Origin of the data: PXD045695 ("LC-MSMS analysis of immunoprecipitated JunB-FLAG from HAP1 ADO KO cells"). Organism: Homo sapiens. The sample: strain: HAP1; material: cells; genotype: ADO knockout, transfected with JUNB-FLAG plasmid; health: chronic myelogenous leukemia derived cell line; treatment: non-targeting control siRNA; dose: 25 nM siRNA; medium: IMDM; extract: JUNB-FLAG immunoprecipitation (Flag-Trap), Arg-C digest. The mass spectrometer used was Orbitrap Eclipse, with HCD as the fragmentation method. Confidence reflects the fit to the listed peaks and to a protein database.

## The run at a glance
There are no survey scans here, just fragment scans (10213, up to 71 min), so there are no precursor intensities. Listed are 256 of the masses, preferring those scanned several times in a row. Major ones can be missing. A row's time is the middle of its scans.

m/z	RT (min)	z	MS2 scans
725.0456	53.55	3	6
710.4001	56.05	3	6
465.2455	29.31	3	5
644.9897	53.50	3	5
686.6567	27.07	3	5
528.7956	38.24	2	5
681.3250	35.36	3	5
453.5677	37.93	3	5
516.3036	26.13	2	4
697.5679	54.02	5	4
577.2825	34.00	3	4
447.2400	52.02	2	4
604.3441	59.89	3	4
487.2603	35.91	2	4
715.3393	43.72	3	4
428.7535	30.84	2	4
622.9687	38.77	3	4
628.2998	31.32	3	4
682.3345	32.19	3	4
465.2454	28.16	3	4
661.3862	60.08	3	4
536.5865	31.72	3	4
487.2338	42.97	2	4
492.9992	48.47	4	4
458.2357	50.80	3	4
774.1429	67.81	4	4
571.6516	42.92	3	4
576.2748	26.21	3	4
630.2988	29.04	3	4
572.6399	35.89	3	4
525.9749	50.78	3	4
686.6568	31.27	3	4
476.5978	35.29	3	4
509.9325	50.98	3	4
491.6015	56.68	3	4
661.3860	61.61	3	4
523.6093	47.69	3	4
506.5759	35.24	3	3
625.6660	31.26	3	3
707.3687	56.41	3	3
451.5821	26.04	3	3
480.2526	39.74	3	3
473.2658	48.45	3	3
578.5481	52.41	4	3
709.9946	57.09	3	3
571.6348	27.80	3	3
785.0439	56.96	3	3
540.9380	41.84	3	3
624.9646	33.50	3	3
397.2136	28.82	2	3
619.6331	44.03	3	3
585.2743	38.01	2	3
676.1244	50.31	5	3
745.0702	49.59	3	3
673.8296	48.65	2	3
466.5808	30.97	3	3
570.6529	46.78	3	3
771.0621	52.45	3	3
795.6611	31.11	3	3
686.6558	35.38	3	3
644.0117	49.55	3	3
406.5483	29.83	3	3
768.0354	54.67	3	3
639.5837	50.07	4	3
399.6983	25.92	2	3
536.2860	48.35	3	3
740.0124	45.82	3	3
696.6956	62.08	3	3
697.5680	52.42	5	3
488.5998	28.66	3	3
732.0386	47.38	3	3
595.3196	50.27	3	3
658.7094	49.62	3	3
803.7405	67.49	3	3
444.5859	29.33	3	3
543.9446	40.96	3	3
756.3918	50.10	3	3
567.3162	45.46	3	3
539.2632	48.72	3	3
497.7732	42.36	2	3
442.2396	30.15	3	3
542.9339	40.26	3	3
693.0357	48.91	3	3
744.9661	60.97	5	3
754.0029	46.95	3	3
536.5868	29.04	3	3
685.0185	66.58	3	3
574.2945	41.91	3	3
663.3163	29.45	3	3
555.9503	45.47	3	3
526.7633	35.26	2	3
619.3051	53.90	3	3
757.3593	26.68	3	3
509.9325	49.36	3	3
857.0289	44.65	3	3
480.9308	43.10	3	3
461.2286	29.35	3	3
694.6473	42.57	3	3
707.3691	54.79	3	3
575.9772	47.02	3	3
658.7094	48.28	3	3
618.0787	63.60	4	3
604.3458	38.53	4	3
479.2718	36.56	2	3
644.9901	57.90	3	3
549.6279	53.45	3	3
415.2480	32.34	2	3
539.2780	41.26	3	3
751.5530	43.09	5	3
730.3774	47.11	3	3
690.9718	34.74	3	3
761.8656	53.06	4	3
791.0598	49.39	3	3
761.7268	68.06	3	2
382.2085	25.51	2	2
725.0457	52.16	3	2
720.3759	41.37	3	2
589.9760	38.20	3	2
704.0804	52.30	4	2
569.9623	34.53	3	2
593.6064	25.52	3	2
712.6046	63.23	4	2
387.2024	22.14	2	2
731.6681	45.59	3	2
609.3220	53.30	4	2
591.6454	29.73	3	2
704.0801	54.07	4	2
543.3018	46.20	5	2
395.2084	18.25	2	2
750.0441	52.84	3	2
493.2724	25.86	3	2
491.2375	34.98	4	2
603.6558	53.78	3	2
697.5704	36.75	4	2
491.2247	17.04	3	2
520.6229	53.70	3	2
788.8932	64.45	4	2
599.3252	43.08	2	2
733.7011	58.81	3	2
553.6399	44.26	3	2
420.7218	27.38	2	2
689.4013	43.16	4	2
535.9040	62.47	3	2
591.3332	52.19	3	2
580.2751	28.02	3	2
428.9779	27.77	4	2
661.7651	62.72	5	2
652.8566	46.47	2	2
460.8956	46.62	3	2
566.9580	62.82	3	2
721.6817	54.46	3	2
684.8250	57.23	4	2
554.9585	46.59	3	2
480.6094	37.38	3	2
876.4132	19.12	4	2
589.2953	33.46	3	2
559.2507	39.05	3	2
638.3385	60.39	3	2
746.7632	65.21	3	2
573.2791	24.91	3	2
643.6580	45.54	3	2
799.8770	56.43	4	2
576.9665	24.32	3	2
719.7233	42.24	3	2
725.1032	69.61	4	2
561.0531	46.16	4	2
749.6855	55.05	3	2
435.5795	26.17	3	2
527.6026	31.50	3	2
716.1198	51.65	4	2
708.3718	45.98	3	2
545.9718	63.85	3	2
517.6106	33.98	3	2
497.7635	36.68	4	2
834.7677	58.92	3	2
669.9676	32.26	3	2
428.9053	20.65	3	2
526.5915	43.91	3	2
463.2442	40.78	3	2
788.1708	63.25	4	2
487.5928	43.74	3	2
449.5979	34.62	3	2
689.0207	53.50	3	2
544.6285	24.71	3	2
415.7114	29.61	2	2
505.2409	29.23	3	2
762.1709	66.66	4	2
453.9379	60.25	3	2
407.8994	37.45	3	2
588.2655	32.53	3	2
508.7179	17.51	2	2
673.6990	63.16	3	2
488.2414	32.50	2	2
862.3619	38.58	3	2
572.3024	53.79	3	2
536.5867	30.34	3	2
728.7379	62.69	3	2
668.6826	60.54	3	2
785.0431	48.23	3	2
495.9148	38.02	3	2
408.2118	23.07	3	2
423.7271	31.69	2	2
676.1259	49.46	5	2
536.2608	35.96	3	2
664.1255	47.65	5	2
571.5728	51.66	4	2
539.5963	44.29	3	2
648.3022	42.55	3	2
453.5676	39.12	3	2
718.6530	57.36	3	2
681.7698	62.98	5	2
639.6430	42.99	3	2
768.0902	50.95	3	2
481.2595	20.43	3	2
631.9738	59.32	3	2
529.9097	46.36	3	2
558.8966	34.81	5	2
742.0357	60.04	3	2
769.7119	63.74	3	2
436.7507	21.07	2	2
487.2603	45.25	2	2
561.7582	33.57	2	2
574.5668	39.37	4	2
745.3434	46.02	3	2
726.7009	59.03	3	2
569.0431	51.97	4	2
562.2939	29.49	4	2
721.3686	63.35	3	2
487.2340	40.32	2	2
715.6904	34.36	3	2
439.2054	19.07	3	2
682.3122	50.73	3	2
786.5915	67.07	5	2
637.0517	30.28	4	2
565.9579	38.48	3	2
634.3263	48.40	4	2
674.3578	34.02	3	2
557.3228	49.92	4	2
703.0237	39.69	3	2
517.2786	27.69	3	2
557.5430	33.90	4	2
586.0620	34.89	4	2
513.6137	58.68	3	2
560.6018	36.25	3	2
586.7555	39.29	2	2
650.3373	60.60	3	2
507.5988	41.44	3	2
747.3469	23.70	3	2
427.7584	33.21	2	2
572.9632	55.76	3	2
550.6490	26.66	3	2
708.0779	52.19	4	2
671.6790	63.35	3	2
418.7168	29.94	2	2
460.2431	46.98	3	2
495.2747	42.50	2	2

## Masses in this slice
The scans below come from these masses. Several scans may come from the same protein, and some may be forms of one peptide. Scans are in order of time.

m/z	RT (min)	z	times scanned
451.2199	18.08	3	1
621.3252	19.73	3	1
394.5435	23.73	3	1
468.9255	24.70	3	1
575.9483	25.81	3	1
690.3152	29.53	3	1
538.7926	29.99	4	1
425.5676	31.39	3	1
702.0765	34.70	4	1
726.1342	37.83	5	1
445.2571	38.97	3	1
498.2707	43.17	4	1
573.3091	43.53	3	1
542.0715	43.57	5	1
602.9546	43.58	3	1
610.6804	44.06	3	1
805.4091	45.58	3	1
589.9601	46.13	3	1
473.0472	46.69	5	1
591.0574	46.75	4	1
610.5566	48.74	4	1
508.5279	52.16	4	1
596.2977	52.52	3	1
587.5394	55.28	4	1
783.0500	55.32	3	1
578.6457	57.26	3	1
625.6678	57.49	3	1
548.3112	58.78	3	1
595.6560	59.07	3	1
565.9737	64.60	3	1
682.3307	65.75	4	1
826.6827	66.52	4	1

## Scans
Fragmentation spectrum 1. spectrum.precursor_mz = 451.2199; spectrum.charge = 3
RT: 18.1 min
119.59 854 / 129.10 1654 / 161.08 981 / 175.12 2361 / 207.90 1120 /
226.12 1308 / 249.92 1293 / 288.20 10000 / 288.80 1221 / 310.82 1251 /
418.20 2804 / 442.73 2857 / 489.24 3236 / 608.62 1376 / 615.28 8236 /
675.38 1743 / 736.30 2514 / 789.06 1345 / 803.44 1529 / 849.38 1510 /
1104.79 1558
Rank 1: INKM(+15.99)LSC(+57.02)AGADR, probability 0.90
Ion assignments: y(1) = 175.12, y(4) = 418.20, y(5) = 489.24, y(7) = 736.30, y(8) = 849.38

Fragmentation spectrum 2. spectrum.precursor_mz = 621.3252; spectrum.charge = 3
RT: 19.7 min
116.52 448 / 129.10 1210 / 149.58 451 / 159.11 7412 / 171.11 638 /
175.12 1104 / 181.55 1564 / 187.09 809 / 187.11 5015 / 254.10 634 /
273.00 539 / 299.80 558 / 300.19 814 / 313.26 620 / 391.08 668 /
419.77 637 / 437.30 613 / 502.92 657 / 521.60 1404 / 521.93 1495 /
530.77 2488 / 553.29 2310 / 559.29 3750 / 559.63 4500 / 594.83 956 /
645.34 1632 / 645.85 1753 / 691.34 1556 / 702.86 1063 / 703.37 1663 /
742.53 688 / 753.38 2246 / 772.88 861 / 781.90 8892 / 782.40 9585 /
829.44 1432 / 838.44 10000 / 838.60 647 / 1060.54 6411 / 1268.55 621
Rank 1: SVLGTDTKPGSKAGSSVDR, probability 0.99
Ion assignments: y(1) = 175.12, y(7) = 691.34, y(11) = 1060.54, y(11)²⁺ = 530.77, y(13)²⁺ = 645.34, y(14)²⁺ = 702.86, y(15)²⁺ = 753.38, y(16)²⁺ = 781.90, y(16)³⁺ = 521.60, y(17)²⁺ = 838.44, y(17)³⁺ = 559.29, b(2) = 187.11, b(3) = 300.19, y(16)-H2O²⁺ = 772.88, y(17)-H2O²⁺ = 829.44, a(2) = 159.11, int. LG = 171.11, y(16)³⁺+i = 521.93, y(17)³⁺+i = 559.63, y(14)²⁺+i = 703.37, y(16)²⁺+i = 782.40

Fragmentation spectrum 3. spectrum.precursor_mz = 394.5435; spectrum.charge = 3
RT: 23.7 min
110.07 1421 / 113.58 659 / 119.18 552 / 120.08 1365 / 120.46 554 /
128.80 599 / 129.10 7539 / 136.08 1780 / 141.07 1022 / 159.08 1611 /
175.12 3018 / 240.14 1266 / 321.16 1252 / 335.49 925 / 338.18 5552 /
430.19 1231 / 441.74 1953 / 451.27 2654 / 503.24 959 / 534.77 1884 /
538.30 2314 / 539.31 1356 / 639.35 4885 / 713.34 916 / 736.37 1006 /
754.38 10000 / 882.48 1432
Rank 1: LGEKDTSLYR, probability 0.99
Ion assignments: y(1) = 175.12, y(2) = 338.18, y(3) = 451.27, y(4) = 538.30, y(5) = 639.35, y(6) = 754.38, y(7) = 882.48, y(7)²⁺ = 441.74, y(9)²⁺ = 534.77, y(2)-NH3 = 321.16, y(6)-H2O = 736.37, b(7)-H2O = 713.34, int. GEKD = 430.19, imm(Y) = 136.08

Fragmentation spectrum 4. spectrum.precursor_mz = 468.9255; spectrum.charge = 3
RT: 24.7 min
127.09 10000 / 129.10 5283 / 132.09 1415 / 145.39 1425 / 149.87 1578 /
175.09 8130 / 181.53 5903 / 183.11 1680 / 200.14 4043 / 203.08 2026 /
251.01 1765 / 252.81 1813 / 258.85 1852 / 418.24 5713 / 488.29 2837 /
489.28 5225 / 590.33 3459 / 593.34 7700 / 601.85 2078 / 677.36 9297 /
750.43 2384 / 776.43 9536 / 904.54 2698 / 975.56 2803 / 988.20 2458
Rank 1: AMQVAKVSTASVGR, probability 0.99
Ion assignments: y(4) = 418.24, y(5) = 489.28, y(6) = 590.33, y(7) = 677.36, y(8) = 776.43, y(9) = 904.54, y(10) = 975.56, y(10)²⁺ = 488.29, y(12)²⁺ = 601.85, b(2) = 203.08, y(12)-NH3²⁺ = 593.34, a(2) = 175.09, int. AK = 200.14

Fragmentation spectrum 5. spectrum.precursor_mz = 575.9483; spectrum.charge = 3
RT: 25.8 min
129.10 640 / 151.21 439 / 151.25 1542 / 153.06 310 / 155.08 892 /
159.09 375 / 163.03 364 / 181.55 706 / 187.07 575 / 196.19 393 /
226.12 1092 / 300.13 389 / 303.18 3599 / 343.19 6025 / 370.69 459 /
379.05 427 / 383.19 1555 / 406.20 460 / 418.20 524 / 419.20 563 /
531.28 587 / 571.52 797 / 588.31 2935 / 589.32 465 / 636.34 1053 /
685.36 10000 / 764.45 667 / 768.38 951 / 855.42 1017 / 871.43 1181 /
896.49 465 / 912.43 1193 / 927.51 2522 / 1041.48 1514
Rank 1: GPWKGGNASGEPGLDQR, probability 0.99
Ion assignments: y(2) = 303.18, y(3) = 418.20, y(4) = 531.28, y(5) = 588.31, y(6) = 685.36, y(6)²⁺ = 343.19, y(8) = 871.43, b(2) = 155.08, b(8) = 768.38, b(9) = 855.42, b(10) = 912.43, b(11) = 1041.48, b(9)-H2O²⁺ = 419.20, int. GE = 187.07, int. PGLD = 383.19, imm(W) = 159.09

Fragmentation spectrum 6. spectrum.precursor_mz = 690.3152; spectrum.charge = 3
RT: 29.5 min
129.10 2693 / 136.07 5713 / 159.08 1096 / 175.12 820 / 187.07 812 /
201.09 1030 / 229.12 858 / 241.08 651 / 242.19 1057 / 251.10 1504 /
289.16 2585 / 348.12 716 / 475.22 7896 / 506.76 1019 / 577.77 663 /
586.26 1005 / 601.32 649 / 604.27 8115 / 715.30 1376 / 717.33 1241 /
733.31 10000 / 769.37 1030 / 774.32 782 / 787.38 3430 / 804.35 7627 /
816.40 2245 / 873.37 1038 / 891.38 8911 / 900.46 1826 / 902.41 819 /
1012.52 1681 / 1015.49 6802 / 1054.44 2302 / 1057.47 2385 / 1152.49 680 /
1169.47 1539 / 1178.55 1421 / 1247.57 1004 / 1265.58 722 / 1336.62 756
Rank 1: LKTEEGEIDYSAEEGENR, probability 0.98
Ion assignments: y(1) = 175.12, y(2) = 289.16, y(4) = 475.22, y(5) = 604.27, y(6) = 733.31, y(7) = 804.35, y(8) = 891.38, y(9) = 1054.44, y(10) = 1169.47, b(2) = 242.19, b(5) = 601.32, b(7) = 787.38, b(8) = 900.46, b(9) = 1015.49, b(10) = 1178.55, b(11) = 1265.58, b(12) = 1336.62, y(5)-H2O = 586.26, y(6)-H2O = 715.30, y(8)-H2O = 873.37, b(7)-H2O = 769.37, b(11)-H2O = 1247.57, int. SA = 159.08, int. EG = 187.07, int. AE = 201.09, int. ID = 229.12, int. YS = 251.10, imm(Y) = 136.07

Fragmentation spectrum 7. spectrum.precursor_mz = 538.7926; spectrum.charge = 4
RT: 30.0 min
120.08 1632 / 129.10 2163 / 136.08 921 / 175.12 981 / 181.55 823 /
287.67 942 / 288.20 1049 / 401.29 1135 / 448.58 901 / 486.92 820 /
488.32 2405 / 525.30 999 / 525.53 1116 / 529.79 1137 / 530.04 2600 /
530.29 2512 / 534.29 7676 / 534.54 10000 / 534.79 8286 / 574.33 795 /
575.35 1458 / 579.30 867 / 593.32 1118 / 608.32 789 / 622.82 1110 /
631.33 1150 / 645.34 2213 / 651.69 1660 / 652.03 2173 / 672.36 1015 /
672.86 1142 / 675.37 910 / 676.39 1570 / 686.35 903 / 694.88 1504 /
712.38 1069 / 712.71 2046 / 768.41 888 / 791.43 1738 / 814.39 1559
Rank 1: QALQRELQHEKDTSSLLR, probability 0.99
Ion assignments: y(1) = 175.12, y(2) = 288.20, y(3) = 401.29, y(4) = 488.32, y(5) = 575.35, y(6) = 676.39, y(7) = 791.43, y(10)²⁺ = 593.32, y(16)³⁺ = 651.69, y(17)³⁺ = 675.37, b(10)-H2O²⁺ = 608.32, b(11)-H2O²⁺ = 672.36, b(11)-NH3²⁺ = 672.86, precursor-H2O⁴⁺ = 534.29, precursor-NH3⁴⁺ = 534.54, precursor-NH3⁴⁺+i = 534.79, y(16)³⁺+i = 652.03

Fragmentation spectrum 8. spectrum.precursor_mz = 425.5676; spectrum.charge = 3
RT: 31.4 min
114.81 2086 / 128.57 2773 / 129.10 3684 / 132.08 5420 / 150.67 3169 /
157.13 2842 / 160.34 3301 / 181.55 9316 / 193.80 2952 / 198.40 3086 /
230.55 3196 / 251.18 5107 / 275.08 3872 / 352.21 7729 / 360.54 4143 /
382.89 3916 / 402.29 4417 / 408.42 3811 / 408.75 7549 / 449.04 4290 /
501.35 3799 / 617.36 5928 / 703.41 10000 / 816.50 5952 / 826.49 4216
Rank 1: NC(+57.02)AIISDVKVR, probability 0.99
Ion assignments: y(3) = 402.29, y(4) = 501.35, y(4)²⁺ = 251.18, y(6) = 703.41, y(6)²⁺ = 352.21, y(7) = 816.50, y(7)²⁺ = 408.75, b(2) = 275.08

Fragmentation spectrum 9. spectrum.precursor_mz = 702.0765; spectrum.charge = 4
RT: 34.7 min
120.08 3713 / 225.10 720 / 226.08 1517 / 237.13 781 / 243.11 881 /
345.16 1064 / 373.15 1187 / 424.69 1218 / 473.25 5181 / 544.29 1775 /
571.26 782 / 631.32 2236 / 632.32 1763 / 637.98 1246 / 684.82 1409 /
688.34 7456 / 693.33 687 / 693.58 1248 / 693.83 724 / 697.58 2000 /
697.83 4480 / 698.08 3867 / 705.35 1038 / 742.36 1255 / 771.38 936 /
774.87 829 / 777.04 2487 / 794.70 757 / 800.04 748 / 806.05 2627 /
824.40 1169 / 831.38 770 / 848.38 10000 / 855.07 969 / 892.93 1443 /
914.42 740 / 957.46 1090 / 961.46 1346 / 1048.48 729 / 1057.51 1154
Rank 1: QNFSSQSLEHVEKENSLC(+57.02)GSAPNSR, probability 0.99
Ion assignments: y(4) = 473.25, y(4)²⁺ = 237.13, y(5) = 544.29, y(6) = 631.32, y(7) = 688.34, y(8) = 848.38, y(8)²⁺ = 424.69, y(9) = 961.46, y(10) = 1048.48, y(14)²⁺ = 774.87, y(15)²⁺ = 824.40, y(16)²⁺ = 892.93, y(17)²⁺ = 957.46, y(19)²⁺ = 1057.51, y(19)³⁺ = 705.35, y(21)³⁺ = 777.04, y(22)³⁺ = 806.05, y(23)³⁺ = 855.07, b(2) = 243.11, b(12)²⁺ = 693.83, b(2)-H2O = 225.10, b(2)-NH3 = 226.08, b(3)-NH3 = 373.15, b(10)-NH3²⁺ = 571.26, b(12)-H2O²⁺ = 684.82, b(16)-NH3²⁺ = 914.42, precursor-H2O⁴⁺ = 697.58, precursor-NH3⁴⁺ = 697.83, imm(F) = 120.08, precursor-NH3⁴⁺+i = 698.08

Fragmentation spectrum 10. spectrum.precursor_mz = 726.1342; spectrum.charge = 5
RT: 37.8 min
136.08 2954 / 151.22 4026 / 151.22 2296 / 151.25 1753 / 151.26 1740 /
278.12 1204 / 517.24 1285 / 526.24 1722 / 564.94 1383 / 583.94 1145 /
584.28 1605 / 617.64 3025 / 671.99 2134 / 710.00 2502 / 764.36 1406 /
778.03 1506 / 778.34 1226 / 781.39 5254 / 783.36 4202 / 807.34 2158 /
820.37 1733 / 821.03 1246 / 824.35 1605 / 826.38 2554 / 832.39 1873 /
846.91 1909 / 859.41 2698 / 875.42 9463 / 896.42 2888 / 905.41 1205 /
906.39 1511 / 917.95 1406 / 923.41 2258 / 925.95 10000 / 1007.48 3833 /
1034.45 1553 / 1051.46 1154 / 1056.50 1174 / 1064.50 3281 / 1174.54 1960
Rank 1: QKFMC(+57.02)EVQVEGYNYTGMGNSTNKKDAQSNAAR, probability 0.90
Ion assignments: y(8) = 832.39, y(15)²⁺ = 781.39, y(16)²⁺ = 846.91, y(16)³⁺ = 564.94, y(17)²⁺ = 875.42, y(17)³⁺ = 583.94, y(18)²⁺ = 925.95, y(18)³⁺ = 617.64, y(19)²⁺ = 1007.48, y(19)³⁺ = 671.99, y(20)²⁺ = 1064.50, y(20)³⁺ = 710.00, y(21)³⁺ = 764.36, y(22)²⁺ = 1174.54, y(22)³⁺ = 783.36, y(23)³⁺ = 826.38, y(24)³⁺ = 859.41, b(6) = 824.35, b(7) = 923.41, b(8) = 1051.46, b(8)²⁺ = 526.24, b(7)-H2O = 905.41, b(7)-NH3 = 906.39, b(8)-NH3 = 1034.45, b(8)-H2O²⁺ = 517.24, int. YN = 278.12, imm(Y) = 136.08, y(17)³⁺+i = 584.28

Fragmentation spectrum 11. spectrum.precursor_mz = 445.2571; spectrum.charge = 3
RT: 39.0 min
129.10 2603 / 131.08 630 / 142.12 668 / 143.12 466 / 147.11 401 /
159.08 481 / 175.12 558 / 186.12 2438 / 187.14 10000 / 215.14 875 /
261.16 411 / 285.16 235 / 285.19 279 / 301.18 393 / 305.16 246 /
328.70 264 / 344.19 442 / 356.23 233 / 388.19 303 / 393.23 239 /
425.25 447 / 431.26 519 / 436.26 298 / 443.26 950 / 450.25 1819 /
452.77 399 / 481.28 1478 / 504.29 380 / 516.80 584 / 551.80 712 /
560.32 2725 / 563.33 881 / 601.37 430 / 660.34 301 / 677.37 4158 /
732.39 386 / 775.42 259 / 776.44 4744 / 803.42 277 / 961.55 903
Rank 1: TISAGKVNLGAFR, probability 0.99
Ion assignments: y(1) = 175.12, y(3) = 393.23, y(4) = 450.25, y(5) = 563.33, y(6) = 677.37, y(7) = 776.44, y(8)²⁺ = 452.77, y(9) = 961.55, y(9)²⁺ = 481.28, y(10)²⁺ = 516.80, y(11)²⁺ = 560.32, b(2) = 215.14, y(2)-NH3 = 305.16, y(6)-NH3 = 660.34, y(11)-NH3²⁺ = 551.80, a(2) = 187.14, int. SA-CO = 131.08, int. SA = 159.08, int. GK = 186.12, int. GKV = 285.19, int. SAGK = 344.19, int. AGKV = 356.23

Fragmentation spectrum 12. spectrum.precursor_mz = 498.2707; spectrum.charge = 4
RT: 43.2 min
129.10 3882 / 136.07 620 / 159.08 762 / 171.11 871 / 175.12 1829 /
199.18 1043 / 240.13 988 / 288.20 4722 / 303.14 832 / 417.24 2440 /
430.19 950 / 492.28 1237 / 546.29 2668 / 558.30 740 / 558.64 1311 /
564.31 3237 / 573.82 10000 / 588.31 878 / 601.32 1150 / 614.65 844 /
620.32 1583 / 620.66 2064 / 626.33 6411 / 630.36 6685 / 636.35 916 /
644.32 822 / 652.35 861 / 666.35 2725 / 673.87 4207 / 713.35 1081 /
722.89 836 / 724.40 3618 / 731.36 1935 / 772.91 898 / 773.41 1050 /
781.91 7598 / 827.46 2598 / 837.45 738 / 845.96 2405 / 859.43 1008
Rank 1: LGEKDTSLYRPALEELR, probability 0.99
Ion assignments: y(1) = 175.12, y(2) = 288.20, y(3) = 417.24, y(4) = 546.29, y(7) = 827.46, y(8)²⁺ = 492.28, y(9)²⁺ = 573.82, y(10)²⁺ = 630.36, y(11)²⁺ = 673.87, y(12)²⁺ = 724.40, y(13)²⁺ = 781.91, y(14)²⁺ = 845.96, y(14)³⁺ = 564.31, y(16)³⁺ = 626.33, b(2) = 171.11, b(6) = 644.32, b(7) = 731.36, b(12)²⁺ = 666.35, b(13)²⁺ = 722.89, y(13)-H2O²⁺ = 772.91, y(14)-NH3²⁺ = 837.45, b(7)-H2O = 713.35, int. GEKD = 430.19, imm(Y) = 136.07, y(13)-H2O²⁺+i = 773.41

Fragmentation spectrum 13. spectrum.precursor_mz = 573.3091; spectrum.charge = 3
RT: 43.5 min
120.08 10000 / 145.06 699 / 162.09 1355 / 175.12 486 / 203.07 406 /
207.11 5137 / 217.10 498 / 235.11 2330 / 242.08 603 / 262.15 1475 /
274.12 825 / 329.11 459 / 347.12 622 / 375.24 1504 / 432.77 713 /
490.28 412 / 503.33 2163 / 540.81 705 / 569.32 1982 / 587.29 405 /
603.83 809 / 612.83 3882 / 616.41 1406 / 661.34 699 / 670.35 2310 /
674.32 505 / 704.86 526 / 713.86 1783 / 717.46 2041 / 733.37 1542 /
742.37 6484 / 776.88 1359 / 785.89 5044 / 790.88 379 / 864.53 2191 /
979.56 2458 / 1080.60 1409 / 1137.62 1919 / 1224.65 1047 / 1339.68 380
Rank 1: RFKWAIELSGPGGGSR, probability 0.90
Ion assignments: y(1) = 175.12, y(2) = 262.15, y(7) = 587.29, y(8) = 674.32, imm(F) = 120.08

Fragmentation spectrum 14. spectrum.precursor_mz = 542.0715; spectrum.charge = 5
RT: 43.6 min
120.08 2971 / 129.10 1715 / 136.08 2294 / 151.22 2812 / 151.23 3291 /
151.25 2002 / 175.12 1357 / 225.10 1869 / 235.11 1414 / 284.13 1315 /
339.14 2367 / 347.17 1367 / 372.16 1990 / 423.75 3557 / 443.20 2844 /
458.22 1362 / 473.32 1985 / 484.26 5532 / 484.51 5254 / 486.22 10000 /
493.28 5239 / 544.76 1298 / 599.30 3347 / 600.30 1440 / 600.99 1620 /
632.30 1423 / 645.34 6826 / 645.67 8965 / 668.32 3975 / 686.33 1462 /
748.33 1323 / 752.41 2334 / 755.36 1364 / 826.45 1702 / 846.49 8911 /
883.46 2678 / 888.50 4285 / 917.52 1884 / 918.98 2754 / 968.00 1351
Rank 1: HSGGFLSSPADFSQENKAPFEAVKR, probability 0.99
Ion assignments: y(1) = 175.12, y(4) = 473.32, y(7) = 846.49, y(7)²⁺ = 423.75, y(8) = 917.52, y(13)²⁺ = 752.41, y(15)²⁺ = 883.46, y(16)²⁺ = 918.98, y(17)³⁺ = 645.34, b(2) = 225.10, b(4) = 339.14, b(5) = 486.22, b(6) = 599.30, b(7) = 686.33, b(7)-H2O = 668.32, b(8)-H2O = 755.36, a(5) = 458.22, int. FS = 235.11, int. PAD = 284.13, imm(F) = 120.08, y(17)³⁺+i = 645.67

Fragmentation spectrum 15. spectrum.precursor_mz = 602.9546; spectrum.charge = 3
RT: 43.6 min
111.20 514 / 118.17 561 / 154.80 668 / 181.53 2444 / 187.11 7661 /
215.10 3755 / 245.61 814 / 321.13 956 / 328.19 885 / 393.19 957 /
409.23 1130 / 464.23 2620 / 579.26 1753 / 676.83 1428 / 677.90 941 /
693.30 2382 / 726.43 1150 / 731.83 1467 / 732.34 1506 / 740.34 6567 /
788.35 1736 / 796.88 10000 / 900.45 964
Rank 1: DVILREMQENDASMR, probability 0.99
Ion assignments: y(3) = 393.19, y(4) = 464.23, y(5) = 579.26, y(6) = 693.30, y(12)²⁺ = 740.34, y(13)²⁺ = 796.88, b(2) = 215.10, b(3) = 328.19, b(6) = 726.43, y(12)-NH3²⁺ = 731.83, a(2) = 187.11

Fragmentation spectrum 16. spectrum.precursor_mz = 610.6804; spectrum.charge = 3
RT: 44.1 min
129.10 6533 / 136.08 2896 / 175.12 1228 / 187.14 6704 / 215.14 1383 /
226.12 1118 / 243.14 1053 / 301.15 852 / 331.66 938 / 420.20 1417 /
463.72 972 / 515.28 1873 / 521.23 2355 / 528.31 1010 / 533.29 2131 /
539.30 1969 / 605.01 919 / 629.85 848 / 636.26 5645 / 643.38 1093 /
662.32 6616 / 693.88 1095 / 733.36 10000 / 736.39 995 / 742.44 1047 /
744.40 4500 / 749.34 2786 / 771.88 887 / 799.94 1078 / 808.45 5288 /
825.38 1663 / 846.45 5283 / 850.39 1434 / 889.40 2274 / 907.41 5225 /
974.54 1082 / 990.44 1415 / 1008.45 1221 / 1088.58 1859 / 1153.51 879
Rank 1: TLKTQAVNKLAEIMNR, probability 0.99
Ion assignments: y(1) = 175.12, y(3) = 420.20, y(4) = 533.29, y(5) = 662.32, y(5)²⁺ = 331.66, y(6) = 733.36, y(7) = 846.45, y(8) = 974.54, y(9) = 1088.58, y(11)²⁺ = 629.85, y(12)²⁺ = 693.88, y(13)²⁺ = 744.40, y(14)²⁺ = 808.45, y(14)³⁺ = 539.30, b(2) = 215.14, b(6) = 643.38, b(7) = 742.44, y(14)-NH3²⁺ = 799.94, a(2) = 187.14, precursor-NH3³⁺ = 605.01, int. NK = 243.14, int. TQA = 301.15
Probable second peptide in the scan: KGTDIM(+15.99)YTGTLDC(+57.02)WR (3+), giving b(5) = 515.28, y(3) = 521.23, y(4) = 636.26, y(5) = 749.34, b(7) = 825.38, y(6) = 850.39, y(7) = 907.41, y(8) = 1008.45

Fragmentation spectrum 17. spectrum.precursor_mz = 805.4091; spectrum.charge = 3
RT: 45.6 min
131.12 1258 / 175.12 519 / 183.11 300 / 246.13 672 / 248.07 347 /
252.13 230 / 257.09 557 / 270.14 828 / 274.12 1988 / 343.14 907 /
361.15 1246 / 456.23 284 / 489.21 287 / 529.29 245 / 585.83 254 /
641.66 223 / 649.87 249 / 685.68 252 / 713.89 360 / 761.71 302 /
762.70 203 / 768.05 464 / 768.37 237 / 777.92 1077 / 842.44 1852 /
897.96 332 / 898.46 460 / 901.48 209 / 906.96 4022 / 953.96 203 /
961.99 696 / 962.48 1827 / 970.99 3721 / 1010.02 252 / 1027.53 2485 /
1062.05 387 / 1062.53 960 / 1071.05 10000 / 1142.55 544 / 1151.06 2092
Rank 1: IC(+57.02)SLQEEQQQLREQNELIR, probability 0.99
Ion assignments: y(1) = 175.12, y(7) = 901.48, y(8)²⁺ = 529.29, y(9)²⁺ = 585.83, y(10)²⁺ = 649.87, y(11)²⁺ = 713.89, y(12)²⁺ = 777.92, y(13)²⁺ = 842.44, y(14)²⁺ = 906.96, y(15)²⁺ = 970.99, y(16)²⁺ = 1027.53, y(17)²⁺ = 1071.05, y(18)²⁺ = 1151.06, b(2) = 274.12, b(3) = 361.15, y(14)-H2O²⁺ = 897.96, y(15)-H2O²⁺ = 961.99, y(15)-NH3²⁺ = 962.48, y(17)-H2O²⁺ = 1062.05, y(17)-NH3²⁺ = 1062.53, y(18)-NH3²⁺ = 1142.55, b(3)-H2O = 343.14, b(4)-H2O = 456.23, a(2) = 246.13, int. C(+57.02)S = 248.07, int. C(+57.02)SLQ = 489.21, y(14)-H2O²⁺+i = 898.46

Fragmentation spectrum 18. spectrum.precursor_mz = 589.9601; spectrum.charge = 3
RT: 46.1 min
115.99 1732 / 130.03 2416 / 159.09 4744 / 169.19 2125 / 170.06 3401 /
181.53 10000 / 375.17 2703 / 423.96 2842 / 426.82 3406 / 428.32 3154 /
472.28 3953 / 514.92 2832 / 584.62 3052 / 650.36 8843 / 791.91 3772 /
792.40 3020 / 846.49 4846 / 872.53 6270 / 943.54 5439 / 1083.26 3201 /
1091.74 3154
Rank 1: MNFSKGC(+57.02)PPVFNTLR, probability 0.60
Ion assignments: y(5) = 650.36, y(7) = 846.49, y(8) = 943.54, y(8)²⁺ = 472.28

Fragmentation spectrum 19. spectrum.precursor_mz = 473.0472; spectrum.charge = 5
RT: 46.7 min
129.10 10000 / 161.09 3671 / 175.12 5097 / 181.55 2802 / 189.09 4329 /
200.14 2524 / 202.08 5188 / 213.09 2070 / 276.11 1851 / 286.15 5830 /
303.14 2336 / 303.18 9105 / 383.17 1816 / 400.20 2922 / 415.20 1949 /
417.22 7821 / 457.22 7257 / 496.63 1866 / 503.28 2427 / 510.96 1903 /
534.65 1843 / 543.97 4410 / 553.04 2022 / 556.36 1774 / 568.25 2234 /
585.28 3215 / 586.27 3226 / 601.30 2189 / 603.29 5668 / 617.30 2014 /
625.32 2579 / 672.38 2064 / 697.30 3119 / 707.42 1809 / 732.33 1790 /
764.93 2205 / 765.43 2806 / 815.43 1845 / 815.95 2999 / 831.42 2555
Rank 1: TSNIKLDKIMKELDEEGNQR, probability 0.90
Ion assignments: y(1) = 175.12, y(2) = 303.18, y(3) = 417.22, y(5) = 603.29, y(6) = 732.33, b(2) = 189.09, b(3) = 303.14, b(14)³⁺ = 543.97, y(2)-NH3 = 286.15, y(3)-NH3 = 400.20, y(4)-NH3 = 457.22, y(5)-H2O = 585.28, y(5)-NH3 = 586.27, a(2) = 161.09, int. SN = 202.08

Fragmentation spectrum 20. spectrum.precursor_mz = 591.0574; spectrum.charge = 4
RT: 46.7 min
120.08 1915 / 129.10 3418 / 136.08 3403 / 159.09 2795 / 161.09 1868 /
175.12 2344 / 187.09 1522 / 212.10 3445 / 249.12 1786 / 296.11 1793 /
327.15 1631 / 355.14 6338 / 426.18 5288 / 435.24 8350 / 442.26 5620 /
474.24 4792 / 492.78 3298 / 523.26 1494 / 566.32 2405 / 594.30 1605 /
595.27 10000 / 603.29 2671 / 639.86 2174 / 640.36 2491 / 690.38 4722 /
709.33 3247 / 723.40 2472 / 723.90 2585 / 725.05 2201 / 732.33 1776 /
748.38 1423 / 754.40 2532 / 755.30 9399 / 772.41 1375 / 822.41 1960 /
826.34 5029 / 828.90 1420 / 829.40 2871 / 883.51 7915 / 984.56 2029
Same neutral mass as scan 19, at another charge and at about the same time. Recurring here: scan 19's y(1), y(5) and y(6).
Rank 1: TSNIKLDKIMKELDEEGNQR, probability 0.90
Ion assignments: y(1) = 175.12, y(4) = 474.24, y(5) = 603.29, y(6) = 732.33, y(18)³⁺ = 725.05, b(7) = 772.41, b(6)-NH3 = 640.36, b(7)-H2O = 754.40, a(2) = 161.09

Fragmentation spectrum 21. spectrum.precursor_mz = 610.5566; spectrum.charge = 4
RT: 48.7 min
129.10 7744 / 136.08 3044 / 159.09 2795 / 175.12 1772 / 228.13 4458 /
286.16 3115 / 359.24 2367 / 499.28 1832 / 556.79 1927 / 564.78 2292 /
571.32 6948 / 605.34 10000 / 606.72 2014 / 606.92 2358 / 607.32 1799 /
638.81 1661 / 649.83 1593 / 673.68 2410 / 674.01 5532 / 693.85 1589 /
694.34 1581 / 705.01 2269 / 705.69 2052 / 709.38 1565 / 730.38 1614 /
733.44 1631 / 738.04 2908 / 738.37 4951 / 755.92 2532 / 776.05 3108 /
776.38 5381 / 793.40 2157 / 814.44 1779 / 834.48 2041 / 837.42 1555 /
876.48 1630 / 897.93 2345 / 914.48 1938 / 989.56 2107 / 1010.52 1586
Rank 1: LNVIRNDNDSWDYTKPYLGR, probability 0.99
Ion assignments: y(1) = 175.12, y(5) = 605.34, y(6) = 733.44, y(7) = 834.48, y(8)²⁺ = 499.28, y(9)²⁺ = 556.79, y(10)²⁺ = 649.83, y(17)³⁺ = 705.01, y(18)³⁺ = 738.04, y(19)³⁺ = 776.05, b(2) = 228.13, imm(Y) = 136.08, imm(W) = 159.09, y(18)³⁺+i = 738.37, y(19)³⁺+i = 776.38

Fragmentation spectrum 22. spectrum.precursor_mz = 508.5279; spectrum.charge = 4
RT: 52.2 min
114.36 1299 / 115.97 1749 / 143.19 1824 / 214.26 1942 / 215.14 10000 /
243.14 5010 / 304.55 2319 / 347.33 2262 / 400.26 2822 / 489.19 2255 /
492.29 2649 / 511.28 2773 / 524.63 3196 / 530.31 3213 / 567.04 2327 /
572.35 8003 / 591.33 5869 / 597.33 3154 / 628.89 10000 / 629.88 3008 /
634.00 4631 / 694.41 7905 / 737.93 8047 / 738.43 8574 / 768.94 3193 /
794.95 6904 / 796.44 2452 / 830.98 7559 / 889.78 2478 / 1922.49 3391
Rank 1: LEEANSMLTKDIEILRR, probability 0.90
Ion assignments: y(6)²⁺ = 400.26, y(9)²⁺ = 572.35, y(10)²⁺ = 628.89, y(11)²⁺ = 694.41, y(12)²⁺ = 737.93, y(12)³⁺ = 492.29, y(13)²⁺ = 794.95, y(13)³⁺ = 530.31, b(2) = 243.14, a(2) = 215.14, y(12)²⁺+i = 738.43

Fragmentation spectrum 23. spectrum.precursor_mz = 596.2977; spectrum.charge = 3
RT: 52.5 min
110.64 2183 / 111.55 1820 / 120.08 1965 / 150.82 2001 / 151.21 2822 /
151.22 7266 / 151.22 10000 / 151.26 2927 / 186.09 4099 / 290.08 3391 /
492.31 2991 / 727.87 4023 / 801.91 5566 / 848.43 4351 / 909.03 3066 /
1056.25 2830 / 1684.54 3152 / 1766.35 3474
Rank 1: GQFSEVYKATC(+57.02)LLDR, probability 0.60
Ion assignments: y(7) = 848.43, y(12)²⁺ = 727.87, b(2) = 186.09, imm(F) = 120.08

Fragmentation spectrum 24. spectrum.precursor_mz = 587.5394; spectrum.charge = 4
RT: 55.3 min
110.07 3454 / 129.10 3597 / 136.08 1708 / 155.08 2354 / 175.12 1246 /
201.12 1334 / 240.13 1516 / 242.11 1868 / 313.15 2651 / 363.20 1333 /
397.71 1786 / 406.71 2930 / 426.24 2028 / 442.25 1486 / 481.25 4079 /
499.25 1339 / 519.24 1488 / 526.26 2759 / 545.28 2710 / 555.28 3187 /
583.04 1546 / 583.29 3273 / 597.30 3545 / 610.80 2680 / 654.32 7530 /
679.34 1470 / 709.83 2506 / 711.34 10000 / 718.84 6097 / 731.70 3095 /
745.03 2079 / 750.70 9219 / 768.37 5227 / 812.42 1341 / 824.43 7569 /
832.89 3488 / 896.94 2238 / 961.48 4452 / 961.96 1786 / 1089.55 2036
Rank 1: PGSALEKEVESMGAHLNAYSTR, probability 0.99
Ion assignments: y(1) = 175.12, y(3) = 363.20, y(4) = 526.26, y(5) = 597.30, y(6) = 711.34, y(7) = 824.43, y(8)²⁺ = 481.25, y(10) = 1089.55, y(10)²⁺ = 545.28, y(11)²⁺ = 610.80, y(12)²⁺ = 654.32, y(13)²⁺ = 718.84, y(14)²⁺ = 768.37, y(15)²⁺ = 832.89, y(16)²⁺ = 896.94, y(20)³⁺ = 731.70, y(21)³⁺ = 750.70, b(2) = 155.08, b(3) = 242.11, b(4) = 313.15, b(5) = 426.24, b(6) = 555.28, b(8) = 812.42, b(8)²⁺ = 406.71, y(13)-H2O²⁺ = 709.83, b(8)-H2O²⁺ = 397.71, precursor-H2O⁴⁺ = 583.04, precursor-NH3⁴⁺ = 583.29, imm(H) = 110.07, imm(Y) = 136.08

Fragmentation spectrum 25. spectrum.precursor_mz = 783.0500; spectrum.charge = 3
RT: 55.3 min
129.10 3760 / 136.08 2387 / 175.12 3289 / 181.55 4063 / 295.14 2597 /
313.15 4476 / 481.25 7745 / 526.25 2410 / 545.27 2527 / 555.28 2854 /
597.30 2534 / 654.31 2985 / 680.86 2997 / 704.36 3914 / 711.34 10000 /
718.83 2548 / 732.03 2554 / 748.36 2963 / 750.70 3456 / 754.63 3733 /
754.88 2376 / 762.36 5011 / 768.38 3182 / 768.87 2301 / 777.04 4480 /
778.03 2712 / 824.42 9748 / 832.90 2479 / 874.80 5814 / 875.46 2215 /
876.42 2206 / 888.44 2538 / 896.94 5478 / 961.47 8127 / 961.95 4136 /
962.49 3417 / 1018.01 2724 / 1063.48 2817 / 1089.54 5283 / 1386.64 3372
Same neutral mass as scan 24, at another charge and at about the same time. The peaks in common include that scan's y(10), y(10)²⁺, y(12)²⁺, y(13)²⁺, y(14)²⁺, y(15)²⁺, y(16)²⁺ and y(21)³⁺.
Rank 1: PGSALEKEVESMGAHLNAYSTR, probability 0.99
Ion assignments: y(1) = 175.12, y(5) = 597.30, y(6) = 711.34, y(7) = 824.42, y(8) = 961.47, y(8)²⁺ = 481.25, y(10) = 1089.54, y(10)²⁺ = 545.27, y(12)²⁺ = 654.31, y(13)²⁺ = 718.83, y(14)²⁺ = 768.38, y(15)²⁺ = 832.90, y(16)²⁺ = 896.94, y(18)²⁺ = 1018.01, y(21)³⁺ = 750.70, b(4) = 313.15, b(6) = 555.28, b(14) = 1386.64, b(15)²⁺ = 762.36, b(4)-H2O = 295.14, precursor-H2O³⁺ = 777.04, imm(Y) = 136.08

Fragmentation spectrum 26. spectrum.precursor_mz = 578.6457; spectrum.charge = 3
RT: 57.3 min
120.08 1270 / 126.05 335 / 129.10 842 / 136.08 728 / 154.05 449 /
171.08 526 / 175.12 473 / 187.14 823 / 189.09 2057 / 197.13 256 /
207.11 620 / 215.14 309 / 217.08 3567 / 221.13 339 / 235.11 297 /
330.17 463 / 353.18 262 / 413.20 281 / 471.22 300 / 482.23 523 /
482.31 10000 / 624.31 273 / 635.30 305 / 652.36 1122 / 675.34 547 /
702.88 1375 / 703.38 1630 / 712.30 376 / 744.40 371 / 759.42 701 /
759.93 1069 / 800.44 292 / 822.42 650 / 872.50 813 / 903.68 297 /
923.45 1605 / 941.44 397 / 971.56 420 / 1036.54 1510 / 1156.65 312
Rank 1: SEITFGQVKFDPPLR, probability 0.99
Ion assignments: y(1) = 175.12, y(4) = 482.31, y(6) = 744.40, y(7) = 872.50, y(8) = 971.56, y(10) = 1156.65, y(11)²⁺ = 652.36, y(12)²⁺ = 702.88, y(13)²⁺ = 759.42, b(2) = 217.08, b(3) = 330.17, b(6) = 635.30, b(12)²⁺ = 675.34, b(4)-H2O = 413.20, a(2) = 189.09, int. IT-CO = 187.14, int. IT-H2O = 197.13, int. IT = 215.14, imm(F) = 120.08, y(12)²⁺+i = 703.38, y(13)²⁺+i = 759.93

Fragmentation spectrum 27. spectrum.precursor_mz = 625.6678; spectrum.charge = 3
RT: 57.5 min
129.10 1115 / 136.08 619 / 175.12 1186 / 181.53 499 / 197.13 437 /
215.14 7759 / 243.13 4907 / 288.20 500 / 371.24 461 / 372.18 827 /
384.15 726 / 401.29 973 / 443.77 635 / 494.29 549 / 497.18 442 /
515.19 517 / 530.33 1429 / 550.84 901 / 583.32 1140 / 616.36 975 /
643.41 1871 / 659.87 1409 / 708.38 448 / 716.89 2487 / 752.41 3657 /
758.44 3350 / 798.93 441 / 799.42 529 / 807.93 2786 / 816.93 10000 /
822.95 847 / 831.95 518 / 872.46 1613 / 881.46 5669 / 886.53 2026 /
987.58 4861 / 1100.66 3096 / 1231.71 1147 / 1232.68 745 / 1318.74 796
Against scan 22, the neutral mass is about 156.10 Da lighter. The peaks in common include scan 22's b(2). Moved by the same mass, divided by the ion's charge: scan 22's y(9)²⁺ to 494.29 (y(8)²⁺ here), y(10)²⁺ to 550.84 (y(9)²⁺ here), y(11)²⁺ to 616.36 (y(10)²⁺ here), y(12)²⁺ to 659.87 (y(11)²⁺ here), y(13)²⁺ to 716.89 (y(12)²⁺ here).
Rank 1: LEEANSMLTKDIEILR, probability 0.99
Ion assignments: y(1) = 175.12, y(2) = 288.20, y(3) = 401.29, y(4) = 530.33, y(5) = 643.41, y(6) = 758.44, y(7) = 886.53, y(7)²⁺ = 443.77, y(8) = 987.58, y(8)²⁺ = 494.29, y(9) = 1100.66, y(9)²⁺ = 550.84, y(10) = 1231.71, y(10)²⁺ = 616.36, y(11) = 1318.74, y(11)²⁺ = 659.87, y(12)²⁺ = 716.89, y(13)²⁺ = 752.41, y(14)²⁺ = 816.93, y(15)²⁺ = 881.46, b(2) = 243.13, b(3) = 372.18, y(12)-NH3²⁺ = 708.38, y(14)-H2O²⁺ = 807.93, y(15)-H2O²⁺ = 872.46, a(2) = 215.14

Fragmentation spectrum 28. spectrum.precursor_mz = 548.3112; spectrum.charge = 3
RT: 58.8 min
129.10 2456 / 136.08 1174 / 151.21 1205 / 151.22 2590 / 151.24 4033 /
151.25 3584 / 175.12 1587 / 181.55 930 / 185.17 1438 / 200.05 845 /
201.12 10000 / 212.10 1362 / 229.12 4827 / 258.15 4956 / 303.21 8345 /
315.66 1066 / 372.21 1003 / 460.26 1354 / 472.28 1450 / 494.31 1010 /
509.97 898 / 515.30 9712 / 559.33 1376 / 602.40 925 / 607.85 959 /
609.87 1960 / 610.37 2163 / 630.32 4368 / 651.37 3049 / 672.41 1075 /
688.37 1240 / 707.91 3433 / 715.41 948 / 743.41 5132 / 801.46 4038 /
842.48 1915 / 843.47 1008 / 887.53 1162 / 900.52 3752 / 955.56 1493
Rank 1: DLLSKMLVIDPDKR, probability 0.99
Ion assignments: y(1) = 175.12, y(2) = 303.21, y(4) = 515.30, y(4)²⁺ = 258.15, y(5) = 630.32, y(5)²⁺ = 315.66, y(6) = 743.41, y(6)²⁺ = 372.21, y(7) = 842.48, y(8) = 955.56, y(10)²⁺ = 607.85, y(11)²⁺ = 651.37, y(12)²⁺ = 707.91, y(13)³⁺ = 509.97, b(2) = 229.12, b(6) = 688.37, b(7) = 801.46, b(8) = 900.52, a(2) = 201.12, int. LSKM = 460.26

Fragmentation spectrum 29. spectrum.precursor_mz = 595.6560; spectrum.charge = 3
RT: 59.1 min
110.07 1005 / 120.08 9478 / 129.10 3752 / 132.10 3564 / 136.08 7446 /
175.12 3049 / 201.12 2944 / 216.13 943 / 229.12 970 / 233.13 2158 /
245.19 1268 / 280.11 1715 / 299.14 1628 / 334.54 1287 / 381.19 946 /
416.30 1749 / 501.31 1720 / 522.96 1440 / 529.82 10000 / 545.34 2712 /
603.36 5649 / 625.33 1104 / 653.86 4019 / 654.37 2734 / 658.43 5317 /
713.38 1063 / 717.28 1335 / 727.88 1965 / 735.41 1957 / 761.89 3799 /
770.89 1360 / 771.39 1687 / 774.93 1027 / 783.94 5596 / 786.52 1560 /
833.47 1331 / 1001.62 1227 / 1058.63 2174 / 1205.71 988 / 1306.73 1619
Rank 1: SKLIQAIDHNEGFSLI, probability 0.90
Ion assignments: y(1) = 132.10, y(2) = 245.19, b(2) = 216.13, b(11)²⁺ = 625.33, b(14)²⁺ = 770.89, b(14)-H2O²⁺ = 761.89, imm(H) = 110.07, imm(F) = 120.08, b(14)²⁺+i = 771.39

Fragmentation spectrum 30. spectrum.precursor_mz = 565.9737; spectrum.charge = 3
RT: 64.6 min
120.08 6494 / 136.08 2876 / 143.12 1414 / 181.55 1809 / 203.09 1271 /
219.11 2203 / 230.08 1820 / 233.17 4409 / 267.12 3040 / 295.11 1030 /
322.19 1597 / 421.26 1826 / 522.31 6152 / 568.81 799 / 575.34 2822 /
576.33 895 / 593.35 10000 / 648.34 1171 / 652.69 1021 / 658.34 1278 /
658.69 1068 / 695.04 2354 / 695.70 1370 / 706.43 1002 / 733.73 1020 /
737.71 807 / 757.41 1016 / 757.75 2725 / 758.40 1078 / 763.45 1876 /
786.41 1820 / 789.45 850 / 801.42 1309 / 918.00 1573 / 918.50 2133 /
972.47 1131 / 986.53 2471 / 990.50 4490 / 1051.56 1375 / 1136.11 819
Rank 1: DNLKISDFGLATVFR, probability 0.99
Ion assignments: y(2) = 322.19, y(3) = 421.26, y(4) = 522.31, y(5) = 593.35, y(6) = 706.43, y(7) = 763.45, b(2) = 230.08, b(7) = 786.41, b(9) = 990.50, y(5)-H2O = 575.34, imm(F) = 120.08

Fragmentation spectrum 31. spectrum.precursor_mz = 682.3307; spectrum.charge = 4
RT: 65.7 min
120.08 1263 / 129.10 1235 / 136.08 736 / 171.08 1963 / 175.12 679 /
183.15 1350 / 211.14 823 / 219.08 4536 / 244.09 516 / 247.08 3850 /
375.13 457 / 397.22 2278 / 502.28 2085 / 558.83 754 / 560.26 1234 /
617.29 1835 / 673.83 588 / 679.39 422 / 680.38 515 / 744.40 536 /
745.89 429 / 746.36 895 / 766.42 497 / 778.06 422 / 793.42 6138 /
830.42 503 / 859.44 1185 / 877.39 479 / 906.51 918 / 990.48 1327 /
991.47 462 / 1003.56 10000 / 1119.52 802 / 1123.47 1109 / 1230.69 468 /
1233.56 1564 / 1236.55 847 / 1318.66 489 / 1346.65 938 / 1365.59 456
Rank 1: DMMPTRFEDLMENLPLPEYTKR, probability 0.90
Ion assignments: y(1) = 175.12, y(6) = 793.42, y(6)²⁺ = 397.22, y(7) = 906.51, y(8) = 1003.56, y(8)²⁺ = 502.28, y(9)²⁺ = 558.83, y(10) = 1230.69, y(11)²⁺ = 680.38, y(12)²⁺ = 745.89, b(2) = 247.08, b(9) = 1123.47, b(10) = 1236.55, a(2) = 219.08, int. LP-CO = 183.15, int. LP = 211.14, int. EN = 244.09, int. MEN = 375.13, imm(F) = 120.08, imm(Y) = 136.08

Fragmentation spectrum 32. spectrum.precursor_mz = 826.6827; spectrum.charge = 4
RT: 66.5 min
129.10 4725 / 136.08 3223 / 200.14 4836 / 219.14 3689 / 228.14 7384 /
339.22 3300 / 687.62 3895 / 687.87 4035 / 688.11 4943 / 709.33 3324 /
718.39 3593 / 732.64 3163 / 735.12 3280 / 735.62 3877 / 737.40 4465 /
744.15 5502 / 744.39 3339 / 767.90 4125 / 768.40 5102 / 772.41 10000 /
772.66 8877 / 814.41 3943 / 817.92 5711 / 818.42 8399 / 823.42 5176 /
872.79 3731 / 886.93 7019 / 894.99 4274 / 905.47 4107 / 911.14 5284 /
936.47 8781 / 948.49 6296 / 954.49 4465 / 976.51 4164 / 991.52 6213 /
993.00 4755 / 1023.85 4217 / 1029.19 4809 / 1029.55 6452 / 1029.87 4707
Rank 1: DSC(+57.02)KTTIEAIHGLMSQVIKDKLFNQINIS, probability 0.60
Ion assignments: y(2) = 219.14, b(16)²⁺ = 886.93, b(17)²⁺ = 936.47, b(18)²⁺ = 993.00, b(23)³⁺ = 872.79, b(27)³⁺ = 1029.19, y(7)-NH3 = 818.42

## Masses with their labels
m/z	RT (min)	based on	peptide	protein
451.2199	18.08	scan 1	INKM(+15.99)LSC(+57.02)AGADR	RPL10 (or a close relative)
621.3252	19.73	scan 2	SVLGTDTKPGSKAGSSVDR	KDM3B
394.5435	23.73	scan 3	LGEKDTSLYR	PSMD2
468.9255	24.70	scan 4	AMQVAKVSTASVGR	RRS1
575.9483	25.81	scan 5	GPWKGGNASGEPGLDQR	KDM3B
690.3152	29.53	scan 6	LKTEEGEIDYSAEEGENR	HNRNPLL
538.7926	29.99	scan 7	QALQRELQHEKDTSSLLR	RUFY1
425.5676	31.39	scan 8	NC(+57.02)AIISDVKVR	KDM3B
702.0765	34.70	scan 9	QNFSSQSLEHVEKENSLC(+57.02)GSAPNSR	ERCC6L
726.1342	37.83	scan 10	QKFMC(+57.02)EVQVEGYNYTGMGNSTNKKDAQSNAAR	DHX9
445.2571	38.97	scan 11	TISAGKVNLGAFR	COPS5
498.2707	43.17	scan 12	LGEKDTSLYRPALEELR	PSMD2
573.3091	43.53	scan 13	RFKWAIELSGPGGGSR	EMC4
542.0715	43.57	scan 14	HSGGFLSSPADFSQENKAPFEAVKR	KDM3B
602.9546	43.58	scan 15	DVILREMQENDASMR	UQCRC1
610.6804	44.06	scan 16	TLKTQAVNKLAEIMNR	ROCK1 (or a close relative)
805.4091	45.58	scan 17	IC(+57.02)SLQEEQQQLREQNELIR	RUFY1
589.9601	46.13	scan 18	MNFSKGC(+57.02)PPVFNTLR (uncertain)	NAA15, if the peptide is right
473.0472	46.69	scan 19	TSNIKLDKIMKELDEEGNQR	ROCK1
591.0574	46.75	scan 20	TSNIKLDKIMKELDEEGNQR	ROCK1
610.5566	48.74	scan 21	LNVIRNDNDSWDYTKPYLGR	HNRNPLL
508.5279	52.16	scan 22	LEEANSMLTKDIEILRR	ROCK1
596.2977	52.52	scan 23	GQFSEVYKATC(+57.02)LLDR (uncertain)	NEK6, if the peptide is right
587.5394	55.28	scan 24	PGSALEKEVESMGAHLNAYSTR	UQCRC1
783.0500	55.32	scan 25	PGSALEKEVESMGAHLNAYSTR	UQCRC1
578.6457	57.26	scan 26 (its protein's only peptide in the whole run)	SEITFGQVKFDPPLR	MAP4K3 (rests on one peptide)
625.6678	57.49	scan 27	LEEANSMLTKDIEILR	ROCK1
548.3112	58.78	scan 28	DLLSKMLVIDPDKR	MAPK9
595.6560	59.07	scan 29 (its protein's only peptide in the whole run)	SKLIQAIDHNEGFSLI	HERC4 (rests on one peptide)
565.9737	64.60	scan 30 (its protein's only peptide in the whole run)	DNLKISDFGLATVFR	CHEK1 (rests on one peptide)
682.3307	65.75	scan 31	DMMPTRFEDLMENLPLPEYTKR	KDM3B
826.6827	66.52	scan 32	DSC(+57.02)KTTIEAIHGLMSQVIKDKLFNQINIS (uncertain)	COPS5, if the peptide is right

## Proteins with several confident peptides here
- Scans 2, 5, 8, 14 and 31: 5 peptides of Lysine-specific demethylase 3B (KDM3B, Q7LBC6). These scans cover residues 322-338, 573-591, 772-796, 1450-1460 and 1496-1517 of its 1761 residues.
- Scans 3 and 12: 2 peptides of 26S proteasome non-ATPase regulatory subunit 2 (PSMD2, Q13200). These scans cover residues 63-79 of its 908 residues.
- Scans 6 and 21: 2 peptides of Heterogeneous nuclear ribonucleoprotein L-like (HNRNPLL, Q8WVV9). These scans cover residues 25-42 and 247-266 of its 542 residues.
- Scans 7 and 17: 2 peptides of RUN and FYVE domain-containing protein 1 (RUFY1, Q96T51). These scans cover residues 350-368 and 559-576 of its 708 residues.
- Scans 15, 24 and 25: 2 peptides of Cytochrome b-c1 complex subunit 1, mitochondrial (UQCRC1, P31930). These scans cover residues 105-126 and 166-180 of its 480 residues.
- Scans 16, 19, 20, 22 and 27: 4 peptides of Rho-associated protein kinase 1 (ROCK1, Q13464). These scans cover residues 455-474, 941-957 and 997-1012 of its 1354 residues. 1 of the peptides could also come from a close relative.